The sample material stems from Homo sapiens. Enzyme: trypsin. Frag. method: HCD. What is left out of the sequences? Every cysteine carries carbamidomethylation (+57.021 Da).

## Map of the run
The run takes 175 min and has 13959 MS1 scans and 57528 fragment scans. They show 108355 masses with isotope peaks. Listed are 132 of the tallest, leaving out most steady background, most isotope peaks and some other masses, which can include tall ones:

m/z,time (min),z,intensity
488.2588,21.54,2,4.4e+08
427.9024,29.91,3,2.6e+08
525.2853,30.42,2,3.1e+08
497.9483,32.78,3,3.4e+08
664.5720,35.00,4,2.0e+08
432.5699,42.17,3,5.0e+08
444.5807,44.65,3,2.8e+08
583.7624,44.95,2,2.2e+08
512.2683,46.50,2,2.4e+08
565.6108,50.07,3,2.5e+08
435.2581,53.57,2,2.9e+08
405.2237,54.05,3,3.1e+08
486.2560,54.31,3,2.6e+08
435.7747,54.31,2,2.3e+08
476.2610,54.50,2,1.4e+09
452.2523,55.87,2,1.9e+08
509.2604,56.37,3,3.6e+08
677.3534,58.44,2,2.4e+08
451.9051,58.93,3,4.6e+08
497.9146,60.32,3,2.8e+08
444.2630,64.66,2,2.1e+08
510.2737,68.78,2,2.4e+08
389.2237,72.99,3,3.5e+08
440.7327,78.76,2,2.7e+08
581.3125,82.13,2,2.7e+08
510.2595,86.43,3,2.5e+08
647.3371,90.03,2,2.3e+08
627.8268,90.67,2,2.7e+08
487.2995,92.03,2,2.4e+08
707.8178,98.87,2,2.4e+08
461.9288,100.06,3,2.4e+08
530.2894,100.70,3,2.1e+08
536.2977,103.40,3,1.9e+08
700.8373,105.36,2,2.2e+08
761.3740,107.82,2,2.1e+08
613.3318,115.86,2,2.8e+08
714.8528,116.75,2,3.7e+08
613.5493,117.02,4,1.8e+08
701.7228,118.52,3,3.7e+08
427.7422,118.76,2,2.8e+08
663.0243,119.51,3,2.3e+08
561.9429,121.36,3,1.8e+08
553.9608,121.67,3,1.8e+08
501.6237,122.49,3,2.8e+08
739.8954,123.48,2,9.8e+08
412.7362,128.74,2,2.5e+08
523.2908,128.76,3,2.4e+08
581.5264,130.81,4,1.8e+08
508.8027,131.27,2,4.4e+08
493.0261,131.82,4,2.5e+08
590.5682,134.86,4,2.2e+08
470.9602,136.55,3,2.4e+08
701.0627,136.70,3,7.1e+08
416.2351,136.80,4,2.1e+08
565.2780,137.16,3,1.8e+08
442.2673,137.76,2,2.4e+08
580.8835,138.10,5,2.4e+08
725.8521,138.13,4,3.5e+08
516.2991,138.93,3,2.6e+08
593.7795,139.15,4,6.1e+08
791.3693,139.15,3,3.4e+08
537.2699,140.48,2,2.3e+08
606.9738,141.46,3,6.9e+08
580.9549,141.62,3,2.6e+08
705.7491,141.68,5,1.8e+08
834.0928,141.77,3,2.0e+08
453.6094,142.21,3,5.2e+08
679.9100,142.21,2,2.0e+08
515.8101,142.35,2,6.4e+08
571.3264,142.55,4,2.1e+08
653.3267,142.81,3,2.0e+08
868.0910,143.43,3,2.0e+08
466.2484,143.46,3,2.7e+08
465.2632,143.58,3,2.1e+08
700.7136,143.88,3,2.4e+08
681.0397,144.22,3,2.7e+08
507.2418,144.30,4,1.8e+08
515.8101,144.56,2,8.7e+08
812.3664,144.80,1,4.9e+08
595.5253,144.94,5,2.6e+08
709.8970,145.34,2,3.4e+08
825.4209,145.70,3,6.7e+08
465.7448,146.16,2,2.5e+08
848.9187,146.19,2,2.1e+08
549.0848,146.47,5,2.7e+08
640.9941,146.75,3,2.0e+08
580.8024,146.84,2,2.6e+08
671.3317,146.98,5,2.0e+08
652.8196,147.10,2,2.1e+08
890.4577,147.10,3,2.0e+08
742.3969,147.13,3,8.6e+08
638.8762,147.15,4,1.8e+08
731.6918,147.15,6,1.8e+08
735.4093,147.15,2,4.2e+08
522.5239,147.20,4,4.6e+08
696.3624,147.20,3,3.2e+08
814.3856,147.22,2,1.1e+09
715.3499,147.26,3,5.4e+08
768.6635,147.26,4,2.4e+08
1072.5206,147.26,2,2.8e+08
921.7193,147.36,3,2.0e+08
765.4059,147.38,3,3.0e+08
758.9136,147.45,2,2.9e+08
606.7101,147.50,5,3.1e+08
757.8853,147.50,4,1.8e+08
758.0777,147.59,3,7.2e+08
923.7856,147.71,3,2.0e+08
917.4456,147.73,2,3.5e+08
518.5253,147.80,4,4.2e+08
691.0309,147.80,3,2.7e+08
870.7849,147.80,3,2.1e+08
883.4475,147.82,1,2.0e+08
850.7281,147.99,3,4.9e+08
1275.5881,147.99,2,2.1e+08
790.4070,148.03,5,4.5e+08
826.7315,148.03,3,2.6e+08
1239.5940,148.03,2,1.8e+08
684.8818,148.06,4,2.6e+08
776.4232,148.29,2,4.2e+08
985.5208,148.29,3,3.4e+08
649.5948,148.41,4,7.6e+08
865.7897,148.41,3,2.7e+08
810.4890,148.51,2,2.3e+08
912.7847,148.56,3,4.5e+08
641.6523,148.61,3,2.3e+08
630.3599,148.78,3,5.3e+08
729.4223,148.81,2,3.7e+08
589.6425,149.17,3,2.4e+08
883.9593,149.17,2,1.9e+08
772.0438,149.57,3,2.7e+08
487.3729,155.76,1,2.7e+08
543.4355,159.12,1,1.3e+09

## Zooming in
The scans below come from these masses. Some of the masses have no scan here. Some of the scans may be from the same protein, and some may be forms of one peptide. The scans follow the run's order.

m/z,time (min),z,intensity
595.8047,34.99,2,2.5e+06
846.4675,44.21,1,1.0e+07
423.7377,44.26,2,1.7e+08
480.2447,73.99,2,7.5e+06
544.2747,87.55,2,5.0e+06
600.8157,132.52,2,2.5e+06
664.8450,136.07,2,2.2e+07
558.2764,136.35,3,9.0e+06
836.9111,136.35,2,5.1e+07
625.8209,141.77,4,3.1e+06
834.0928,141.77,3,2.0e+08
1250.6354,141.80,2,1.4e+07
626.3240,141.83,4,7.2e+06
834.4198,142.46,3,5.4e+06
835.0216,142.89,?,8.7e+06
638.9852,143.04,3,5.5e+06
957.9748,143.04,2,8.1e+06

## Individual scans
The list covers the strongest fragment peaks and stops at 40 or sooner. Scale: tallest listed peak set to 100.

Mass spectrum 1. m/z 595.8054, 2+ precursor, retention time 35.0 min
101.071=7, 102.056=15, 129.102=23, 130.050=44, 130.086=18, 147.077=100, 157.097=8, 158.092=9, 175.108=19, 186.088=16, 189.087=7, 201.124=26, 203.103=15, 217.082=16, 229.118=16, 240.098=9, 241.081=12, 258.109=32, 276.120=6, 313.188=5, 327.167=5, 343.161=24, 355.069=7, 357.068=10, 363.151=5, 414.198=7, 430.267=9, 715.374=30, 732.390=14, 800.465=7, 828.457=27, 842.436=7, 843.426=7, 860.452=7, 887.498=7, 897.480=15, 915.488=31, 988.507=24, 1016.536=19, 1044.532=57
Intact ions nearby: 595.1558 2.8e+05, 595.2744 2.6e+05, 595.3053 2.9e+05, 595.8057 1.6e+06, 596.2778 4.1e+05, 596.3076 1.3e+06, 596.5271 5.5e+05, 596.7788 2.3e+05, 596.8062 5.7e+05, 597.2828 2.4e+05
Interpreted peaks: {"y(1)": 147.08, "y(2)": 276.12, "y(3)": 363.15, "y(7)": 860.45, "y(9)": 988.51, "b(2)": 203.10, "b(7)": 715.37, "b(8)": 828.46, "b(9)": 915.49, "b(10)": 1044.53, "y(1)-NH3": 130.05, "y(2)-H2O": 258.11, "y(7)-H2O": 842.44, "y(7)-NH3": 843.43, "b(9)-H2O": 897.48, "a(2)": 175.11, "a(8)": 800.47, "a(9)": 887.50, "a(10)": 1016.54, "int. SE-CO": 189.09, "int. LS": 201.12, "int. SE": 217.08, "int. VE": 229.12, "imm Q": 101.07, "imm E": 102.06}
Possible sequences:
1. TTGARVELSEQ: 0.99

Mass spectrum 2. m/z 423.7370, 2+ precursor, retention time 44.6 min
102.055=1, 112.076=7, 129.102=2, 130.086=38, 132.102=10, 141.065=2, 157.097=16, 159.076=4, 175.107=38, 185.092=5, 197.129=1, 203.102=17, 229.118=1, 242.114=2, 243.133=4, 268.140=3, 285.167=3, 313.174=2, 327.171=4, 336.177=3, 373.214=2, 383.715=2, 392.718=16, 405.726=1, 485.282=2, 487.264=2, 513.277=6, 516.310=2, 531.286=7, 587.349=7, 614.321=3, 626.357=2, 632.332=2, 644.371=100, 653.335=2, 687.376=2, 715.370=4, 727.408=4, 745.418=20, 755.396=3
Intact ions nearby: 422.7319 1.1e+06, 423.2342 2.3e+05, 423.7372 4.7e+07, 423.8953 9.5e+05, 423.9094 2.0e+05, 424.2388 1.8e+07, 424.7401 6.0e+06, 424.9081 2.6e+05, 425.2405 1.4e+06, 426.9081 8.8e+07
Against scan 1, the neutral mass is about 344.14 Da lighter. Shared peaks include that scan's b(2) and b(7). Shifted by that mass: scan 1's y(7) to 516.31 (y(4) here), y(9) to 644.37 (y(6) here).
Interpreted peaks: {"y(1)": 132.10, "y(4)": 516.31, "y(5)": 587.35, "y(6)": 644.37, "y(7)": 745.42, "y(7)(2+)": 373.21, "b(2)": 203.10, "b(5)": 487.26, "b(7)": 715.37, "y(2)-H2O": 243.13, "y(6)-H2O": 626.36, "y(7)-H2O": 727.41, "b(2)-H2O": 185.09, "b(3)-H2O": 242.11, "a(2)": 175.11, "a(7)": 687.38, "int. TG-H2O": 141.07, "int. TG": 159.08, "int. VE": 229.12, "int. GAR": 285.17, "imm E": 102.06}
Possible sequences:
1. TTGARVEL: 0.99

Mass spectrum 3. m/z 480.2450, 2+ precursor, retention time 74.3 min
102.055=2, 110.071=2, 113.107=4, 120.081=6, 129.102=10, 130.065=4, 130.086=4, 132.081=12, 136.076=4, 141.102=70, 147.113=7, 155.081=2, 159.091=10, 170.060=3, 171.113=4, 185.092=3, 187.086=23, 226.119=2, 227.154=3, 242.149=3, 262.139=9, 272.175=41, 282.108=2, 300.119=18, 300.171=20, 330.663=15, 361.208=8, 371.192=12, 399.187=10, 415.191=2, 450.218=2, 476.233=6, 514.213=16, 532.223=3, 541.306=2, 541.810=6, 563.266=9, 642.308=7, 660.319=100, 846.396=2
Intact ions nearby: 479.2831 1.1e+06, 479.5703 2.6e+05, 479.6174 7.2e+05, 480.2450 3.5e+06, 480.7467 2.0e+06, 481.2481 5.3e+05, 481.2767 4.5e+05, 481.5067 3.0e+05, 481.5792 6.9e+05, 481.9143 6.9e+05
Interpreted peaks: {"y(1)": 147.11, "y(2)": 262.14, "y(3)": 361.21, "y(4)": 476.23, "y(5)": 563.27, "y(6)": 660.32, "y(6)(2+)": 330.66, "y(7)": 846.40, "b(2)": 300.17, "y(1)-H2O": 129.10, "y(1)-NH3": 130.09, "y(6)-H2O": 642.31, "y(7)-NH3(2+)": 415.19, "a(2)": 272.18, "int. PS": 185.09, "int. PSD-H2O": 282.11, "int. PSD": 300.12, "int. PSDV": 399.19, "int. PSDVD": 514.21, "imm W": 159.09}
Possible sequences:
1. LWPSDVDK: 0.99

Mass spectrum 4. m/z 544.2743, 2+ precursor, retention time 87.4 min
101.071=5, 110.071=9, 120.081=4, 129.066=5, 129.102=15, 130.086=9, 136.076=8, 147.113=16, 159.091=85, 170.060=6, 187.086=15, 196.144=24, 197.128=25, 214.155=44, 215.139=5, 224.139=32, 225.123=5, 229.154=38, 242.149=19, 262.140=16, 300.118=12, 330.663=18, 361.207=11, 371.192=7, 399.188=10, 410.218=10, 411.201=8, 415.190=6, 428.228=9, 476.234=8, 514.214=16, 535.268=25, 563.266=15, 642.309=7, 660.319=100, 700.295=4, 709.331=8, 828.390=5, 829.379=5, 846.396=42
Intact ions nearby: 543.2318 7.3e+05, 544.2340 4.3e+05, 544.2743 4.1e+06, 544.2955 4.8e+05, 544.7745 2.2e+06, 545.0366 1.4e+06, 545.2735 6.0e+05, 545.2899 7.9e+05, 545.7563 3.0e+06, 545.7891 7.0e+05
Compared with scan 3, this peptide measures about 128.06 Da heavier. Recurring here: scan 3's y(1), y(2), y(3), y(4), y(5), y(6), y(6)(2+) and y(7). Moved by the same mass: scan 3's b(2) to 428.23 (b(3) here).
Interpreted peaks: {"y(1)": 147.11, "y(2)": 262.14, "y(3)": 361.21, "y(4)": 476.23, "y(5)": 563.27, "y(6)": 660.32, "y(6)(2+)": 330.66, "y(7)": 846.40, "b(2)": 242.15, "b(3)": 428.23, "y(1)-H2O": 129.10, "y(1)-NH3": 130.09, "y(6)-H2O": 642.31, "y(7)-H2O": 828.39, "y(7)-NH3": 829.38, "y(7)-NH3(2+)": 415.19, "b(2)-H2O": 224.14, "b(2)-NH3": 225.12, "b(3)-H2O": 410.22, "b(3)-NH3": 411.20, "b(6)-H2O": 709.33, "a(1)": 101.07, "a(2)": 214.16, "parent-H2O(2+)": 535.27, "int. PSD": 300.12, "int. PSDV": 399.19, "int. PSDVD": 514.21, "imm W": 159.09}
Possible sequences:
1. QLWPSDVDK: 0.99

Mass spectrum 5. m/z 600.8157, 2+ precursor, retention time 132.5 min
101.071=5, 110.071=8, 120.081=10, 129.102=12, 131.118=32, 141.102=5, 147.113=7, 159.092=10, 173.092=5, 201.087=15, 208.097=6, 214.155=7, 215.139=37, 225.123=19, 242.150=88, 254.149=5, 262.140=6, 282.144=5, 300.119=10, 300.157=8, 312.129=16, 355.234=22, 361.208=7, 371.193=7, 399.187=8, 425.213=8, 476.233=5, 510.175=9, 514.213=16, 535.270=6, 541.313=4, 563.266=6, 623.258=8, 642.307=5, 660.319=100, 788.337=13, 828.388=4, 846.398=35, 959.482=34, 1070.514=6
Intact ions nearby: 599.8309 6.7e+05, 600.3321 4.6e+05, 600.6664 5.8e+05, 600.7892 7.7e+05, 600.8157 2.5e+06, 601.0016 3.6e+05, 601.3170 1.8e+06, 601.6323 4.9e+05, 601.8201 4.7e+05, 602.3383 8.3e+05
Against scan 4, this peptide measures about 113.08 Da heavier. Recurring here: that scan's y(1), y(2), y(3), y(4), y(5), y(6) and y(7). Shifted by that mass: that scan's b(2) to 355.23 (b(3) here), b(3) to 541.31 (b(4) here).
Interpreted peaks: {"y(1)": 147.11, "y(2)": 262.14, "y(3)": 361.21, "y(4)": 476.23, "y(5)": 563.27, "y(6)": 660.32, "y(7)": 846.40, "y(8)": 959.48, "b(2)": 242.15, "b(3)": 355.23, "b(4)": 541.31, "y(1)-H2O": 129.10, "y(6)-H2O": 642.31, "y(7)-H2O": 828.39, "y(9)-NH3": 1070.51, "y(9)-H2O(2+)": 535.27, "b(2)-NH3": 225.12, "a(2)": 214.16, "int. PSD": 300.12, "int. PSDV": 399.19, "int. PSDVD": 514.21, "imm Q": 101.07, "imm W": 159.09}
Possible sequences:
1. LQLWPSDVDK: 0.99

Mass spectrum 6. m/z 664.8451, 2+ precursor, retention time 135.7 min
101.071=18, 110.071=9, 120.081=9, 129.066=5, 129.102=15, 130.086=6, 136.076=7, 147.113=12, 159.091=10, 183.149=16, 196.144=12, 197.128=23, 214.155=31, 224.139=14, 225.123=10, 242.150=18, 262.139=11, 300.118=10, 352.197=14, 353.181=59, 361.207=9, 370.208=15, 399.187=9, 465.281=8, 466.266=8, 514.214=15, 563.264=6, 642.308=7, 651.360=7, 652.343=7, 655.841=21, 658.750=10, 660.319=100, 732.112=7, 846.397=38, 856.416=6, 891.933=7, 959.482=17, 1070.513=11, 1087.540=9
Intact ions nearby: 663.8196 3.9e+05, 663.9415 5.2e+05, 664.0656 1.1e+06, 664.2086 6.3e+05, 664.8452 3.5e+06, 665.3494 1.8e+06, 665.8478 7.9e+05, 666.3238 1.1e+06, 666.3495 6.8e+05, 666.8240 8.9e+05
Relative to scan 5, the neutral mass is about 128.06 Da heavier. The peaks in common include that scan's y(1), y(2), y(3), y(5), y(6), y(7) and y(8). Moved by the same mass: scan 5's b(2) to 370.21 (b(3) here).
Interpreted peaks: {"y(1)": 147.11, "y(2)": 262.14, "y(3)": 361.21, "y(5)": 563.26, "y(6)": 660.32, "y(7)": 846.40, "y(8)": 959.48, "y(9)": 1087.54, "b(2)": 242.15, "b(3)": 370.21, "y(1)-H2O": 129.10, "y(1)-NH3": 130.09, "y(6)-H2O": 642.31, "y(9)-NH3": 1070.51, "b(2)-H2O": 224.14, "b(2)-NH3": 225.12, "b(3)-H2O": 352.20, "b(3)-NH3": 353.18, "b(4)-H2O": 465.28, "b(4)-NH3": 466.27, "b(5)-H2O": 651.36, "b(5)-NH3": 652.34, "a(1)": 101.07, "a(2)": 214.16, "parent-H2O(2+)": 655.84, "int. PSD": 300.12, "int. PSDV": 399.19, "int. PSDVD": 514.21, "imm W": 159.09}
Possible sequences:
1. QLQLWPSDVDK: 0.99

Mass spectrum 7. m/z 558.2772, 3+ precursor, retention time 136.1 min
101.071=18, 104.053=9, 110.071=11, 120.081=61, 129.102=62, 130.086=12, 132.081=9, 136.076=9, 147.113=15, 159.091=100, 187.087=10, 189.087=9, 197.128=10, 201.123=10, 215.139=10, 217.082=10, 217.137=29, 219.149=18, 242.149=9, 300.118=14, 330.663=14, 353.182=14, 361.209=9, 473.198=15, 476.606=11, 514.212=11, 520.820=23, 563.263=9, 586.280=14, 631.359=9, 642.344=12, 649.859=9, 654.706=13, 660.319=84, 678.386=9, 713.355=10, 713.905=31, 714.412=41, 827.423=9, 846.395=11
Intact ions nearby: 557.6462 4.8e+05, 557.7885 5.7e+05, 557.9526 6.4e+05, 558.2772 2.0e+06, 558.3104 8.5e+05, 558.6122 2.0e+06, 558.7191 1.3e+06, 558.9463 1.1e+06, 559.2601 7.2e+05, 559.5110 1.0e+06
Relative to scan 6, the neutral mass is about 344.13 Da heavier. The peaks in common include that scan's y(1), y(3), y(5), y(6) and y(7). Shifted by that mass: that scan's b(2) to 586.28 (b(5) here).
Interpreted peaks: {"y(1)": 147.11, "y(3)": 361.21, "y(5)": 563.26, "y(6)": 660.32, "y(6)(2+)": 330.66, "y(7)": 846.40, "b(2)": 217.08, "b(4)": 473.20, "b(5)": 586.28, "b(7)": 827.42, "y(1)-H2O": 129.10, "y(1)-NH3": 130.09, "a(2)": 189.09, "int. PSD": 300.12, "int. PSDVD": 514.21, "imm Q": 101.07, "imm W": 159.09}
Possible sequences:
1. SEQQLQLWPSDVDK: 0.99

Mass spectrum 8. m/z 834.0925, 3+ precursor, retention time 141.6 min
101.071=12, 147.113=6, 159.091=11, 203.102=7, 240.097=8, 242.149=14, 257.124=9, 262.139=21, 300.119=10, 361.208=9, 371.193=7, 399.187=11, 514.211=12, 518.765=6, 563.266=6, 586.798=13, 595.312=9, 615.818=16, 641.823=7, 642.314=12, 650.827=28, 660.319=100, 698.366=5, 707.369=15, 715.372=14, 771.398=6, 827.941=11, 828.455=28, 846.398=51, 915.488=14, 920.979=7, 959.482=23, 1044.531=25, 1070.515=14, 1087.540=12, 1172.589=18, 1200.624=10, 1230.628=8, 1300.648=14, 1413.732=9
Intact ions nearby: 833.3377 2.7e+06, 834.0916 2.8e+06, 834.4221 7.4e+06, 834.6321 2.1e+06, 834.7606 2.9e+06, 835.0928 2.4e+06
Against scan 7, the neutral mass is about 827.45 Da heavier. Recurring here: that scan's y(1), y(3), y(5), y(6) and y(7). Shifted by that mass: that scan's b(2) to 1044.53 (b(10) here), b(4) to 1300.65 (b(12) here), b(5) to 1413.73 (b(13) here).
Interpreted peaks: {"y(1)": 147.11, "y(2)": 262.14, "y(3)": 361.21, "y(5)": 563.27, "y(6)": 660.32, "y(7)": 846.40, "y(8)": 959.48, "y(9)": 1087.54, "y(10)": 1200.62, "b(2)": 203.10, "b(7)": 715.37, "b(8)": 828.46, "b(9)": 915.49, "b(10)": 1044.53, "b(11)": 1172.59, "b(11)(2+)": 586.80, "b(12)": 1300.65, "b(12)(2+)": 650.83, "b(13)": 1413.73, "b(13)(2+)": 707.37, "b(14)(2+)": 771.40, "b(15)(2+)": 827.94, "b(16)(2+)": 920.98, "y(6)-H2O": 642.31, "y(9)-NH3": 1070.52, "b(12)-H2O(2+)": 641.82, "b(13)-H2O(2+)": 698.37, "int. QL": 242.15, "int. QQ": 257.12, "int. PSD": 300.12, "int. PSDV": 399.19, "int. PSDVD": 514.21, "imm Q": 101.07, "imm W": 159.09}
Possible sequences:
1. TTGARVELSEQQLQLWPSDVDK: 0.99

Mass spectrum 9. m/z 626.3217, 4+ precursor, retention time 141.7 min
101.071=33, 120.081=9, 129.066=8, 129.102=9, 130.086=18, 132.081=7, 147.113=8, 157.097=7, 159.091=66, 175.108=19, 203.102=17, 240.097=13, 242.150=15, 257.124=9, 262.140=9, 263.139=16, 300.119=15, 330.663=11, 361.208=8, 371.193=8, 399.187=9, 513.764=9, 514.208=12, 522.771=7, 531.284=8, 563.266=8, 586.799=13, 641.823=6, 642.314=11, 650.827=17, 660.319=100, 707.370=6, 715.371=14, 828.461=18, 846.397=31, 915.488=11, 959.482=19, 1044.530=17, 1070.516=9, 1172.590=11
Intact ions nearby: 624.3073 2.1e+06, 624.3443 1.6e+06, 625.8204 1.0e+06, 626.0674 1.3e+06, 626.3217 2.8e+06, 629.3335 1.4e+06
Interpreted peaks: {"y(1)": 147.11, "y(2)": 262.14, "y(3)": 361.21, "y(5)": 563.27, "y(6)": 660.32, "y(6)(2+)": 330.66, "y(7)": 846.40, "y(8)": 959.48, "b(2)": 203.10, "b(7)": 715.37, "b(8)": 828.46, "b(9)": 915.49, "b(10)": 1044.53, "b(10)(2+)": 522.77, "b(11)": 1172.59, "b(11)(2+)": 586.80, "b(12)(2+)": 650.83, "b(13)(2+)": 707.37, "y(1)-H2O": 129.10, "y(1)-NH3": 130.09, "y(6)-H2O": 642.31, "b(10)-H2O(2+)": 513.76, "b(12)-H2O(2+)": 641.82, "a(2)": 175.11, "int. GA": 129.07, "int. QL": 242.15, "int. QQ": 257.12, "int. PSD": 300.12, "int. PSDV": 399.19, "imm Q": 101.07, "imm W": 159.09}
Possible sequences:
1. TTGARVELSEQQLQLWPSDVDK at M+2: 0.98

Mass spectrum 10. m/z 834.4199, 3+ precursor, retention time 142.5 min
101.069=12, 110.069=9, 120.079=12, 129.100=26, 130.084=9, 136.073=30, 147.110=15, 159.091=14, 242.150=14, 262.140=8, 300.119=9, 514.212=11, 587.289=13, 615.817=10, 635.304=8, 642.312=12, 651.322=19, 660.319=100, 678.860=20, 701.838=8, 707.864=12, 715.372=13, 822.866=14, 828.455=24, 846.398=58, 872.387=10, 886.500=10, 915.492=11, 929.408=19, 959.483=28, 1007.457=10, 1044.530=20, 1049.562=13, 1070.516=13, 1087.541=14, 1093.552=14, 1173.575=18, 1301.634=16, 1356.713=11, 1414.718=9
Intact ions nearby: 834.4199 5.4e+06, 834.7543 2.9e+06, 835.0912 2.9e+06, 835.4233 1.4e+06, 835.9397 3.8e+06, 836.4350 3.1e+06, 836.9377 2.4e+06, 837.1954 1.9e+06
Relative to scan 8, the neutral mass is about 0.98 Da heavier. The peaks in common include scan 8's b(9), b(10), y(1), y(2), y(6), y(7), y(8) and y(9). Moved by the same mass, divided by the ion's charge: scan 8's b(11) to 1173.58, b(11)(2+) to 587.29, b(12) to 1301.63, b(12)(2+) to 651.32, b(13) to 1414.72.
Interpreted peaks: {"y(1)": 147.11, "y(2)": 262.14, "y(6)": 660.32, "y(7)": 846.40, "y(8)": 959.48, "y(9)": 1087.54, "b(7)": 715.37, "b(8)": 828.46, "b(9)": 915.49, "b(10)": 1044.53, "b(11)": 1173.58, "b(11)(2+)": 587.29, "b(12)": 1301.63, "b(12)(2+)": 651.32, "b(13)": 1414.72, "b(13)(2+)": 707.86, "y(1)-NH3": 130.08, "y(6)-H2O": 642.31, "y(9)-NH3": 1070.52, "int. QL": 242.15, "int. PSD": 300.12, "int. PSDVD": 514.21, "imm Q": 101.07, "imm W": 159.09}
Possible sequences:
1. TTGARVELSEQ(+0.98)QLQLWPSDVDK: 0.98

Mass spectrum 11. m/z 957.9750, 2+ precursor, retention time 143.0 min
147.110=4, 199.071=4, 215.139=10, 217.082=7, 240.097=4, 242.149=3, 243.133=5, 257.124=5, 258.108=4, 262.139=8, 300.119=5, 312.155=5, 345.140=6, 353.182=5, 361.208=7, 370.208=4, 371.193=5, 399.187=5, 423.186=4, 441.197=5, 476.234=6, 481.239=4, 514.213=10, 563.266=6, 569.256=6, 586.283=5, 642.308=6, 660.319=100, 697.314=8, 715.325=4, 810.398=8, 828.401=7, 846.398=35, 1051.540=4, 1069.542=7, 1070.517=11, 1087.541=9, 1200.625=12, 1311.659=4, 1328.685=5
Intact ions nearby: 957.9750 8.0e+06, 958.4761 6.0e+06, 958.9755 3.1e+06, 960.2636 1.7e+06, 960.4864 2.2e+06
Compared with scan 7, this peptide measures about 242.13 Da heavier. The peaks in common include that scan's y(3), y(5), y(6) and y(7). Shifted by that mass: scan 7's b(4) to 715.33 (b(6) here), b(5) to 828.40 (b(7) here), b(7) to 1069.54 (b(9) here).
Interpreted peaks: {"y(2)": 262.14, "y(3)": 361.21, "y(4)": 476.23, "y(5)": 563.27, "y(6)": 660.32, "y(7)": 846.40, "y(9)": 1087.54, "y(10)": 1200.63, "y(11)": 1328.69, "b(2)": 243.13, "b(6)": 715.33, "b(7)": 828.40, "b(9)": 1069.54, "y(6)-H2O": 642.31, "y(9)-NH3": 1070.52, "y(11)-NH3": 1311.66, "b(3)-H2O": 312.16, "b(4)-H2O": 441.20, "b(5)-H2O": 569.26, "b(6)-H2O": 697.31, "b(7)-H2O": 810.40, "b(9)-H2O": 1051.54, "a(2)": 215.14, "int. SE-H2O": 199.07, "int. SE": 217.08, "int. EQ-H2O": 240.10, "int. QL": 242.15, "int. QQ": 257.12, "int. EQ": 258.11, "int. PSD": 300.12, "int. SEQ": 345.14, "int. QQL": 370.21, "int. PSDV": 399.19, "int. PSDVD": 514.21}
Possible sequences:
1. ELSEQQLQLWPSDVDK: 0.99

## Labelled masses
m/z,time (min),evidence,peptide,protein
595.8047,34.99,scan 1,TTGARVELSEQ,CNP
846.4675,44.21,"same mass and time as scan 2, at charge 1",TTGARVEL,CNP
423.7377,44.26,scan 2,TTGARVEL,CNP
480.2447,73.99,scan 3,LWPSDVDK,CNP
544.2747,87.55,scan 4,QLWPSDVDK,CNP
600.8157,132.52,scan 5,LQLWPSDVDK,CNP
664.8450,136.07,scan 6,QLQLWPSDVDK,CNP
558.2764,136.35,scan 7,SEQQLQLWPSDVDK,CNP
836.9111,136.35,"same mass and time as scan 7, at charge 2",SEQQLQLWPSDVDK,CNP
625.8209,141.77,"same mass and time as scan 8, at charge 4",TTGARVELSEQQLQLWPSDVDK,CNP
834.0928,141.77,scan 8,TTGARVELSEQQLQLWPSDVDK,CNP
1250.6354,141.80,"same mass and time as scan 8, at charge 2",TTGARVELSEQQLQLWPSDVDK,CNP
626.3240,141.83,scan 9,TTGARVELSEQQLQLWPSDVDK at M+2,CNP
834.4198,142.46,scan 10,TTGARVELSEQ(+0.98)QLQLWPSDVDK,CNP
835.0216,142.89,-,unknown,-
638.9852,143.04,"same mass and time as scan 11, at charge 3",ELSEQQLQLWPSDVDK,CNP
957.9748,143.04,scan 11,ELSEQQLQLWPSDVDK,CNP

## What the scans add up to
- Scans 1, 2, 3, 4, 5, 6, 7, 8, 9, 10 and 11: 9 peptides of 2',3'-cyclic-nucleotide 3'-phosphodiesterase (CNP, P09543). These scans cover residues 295-316 of its 421 residues.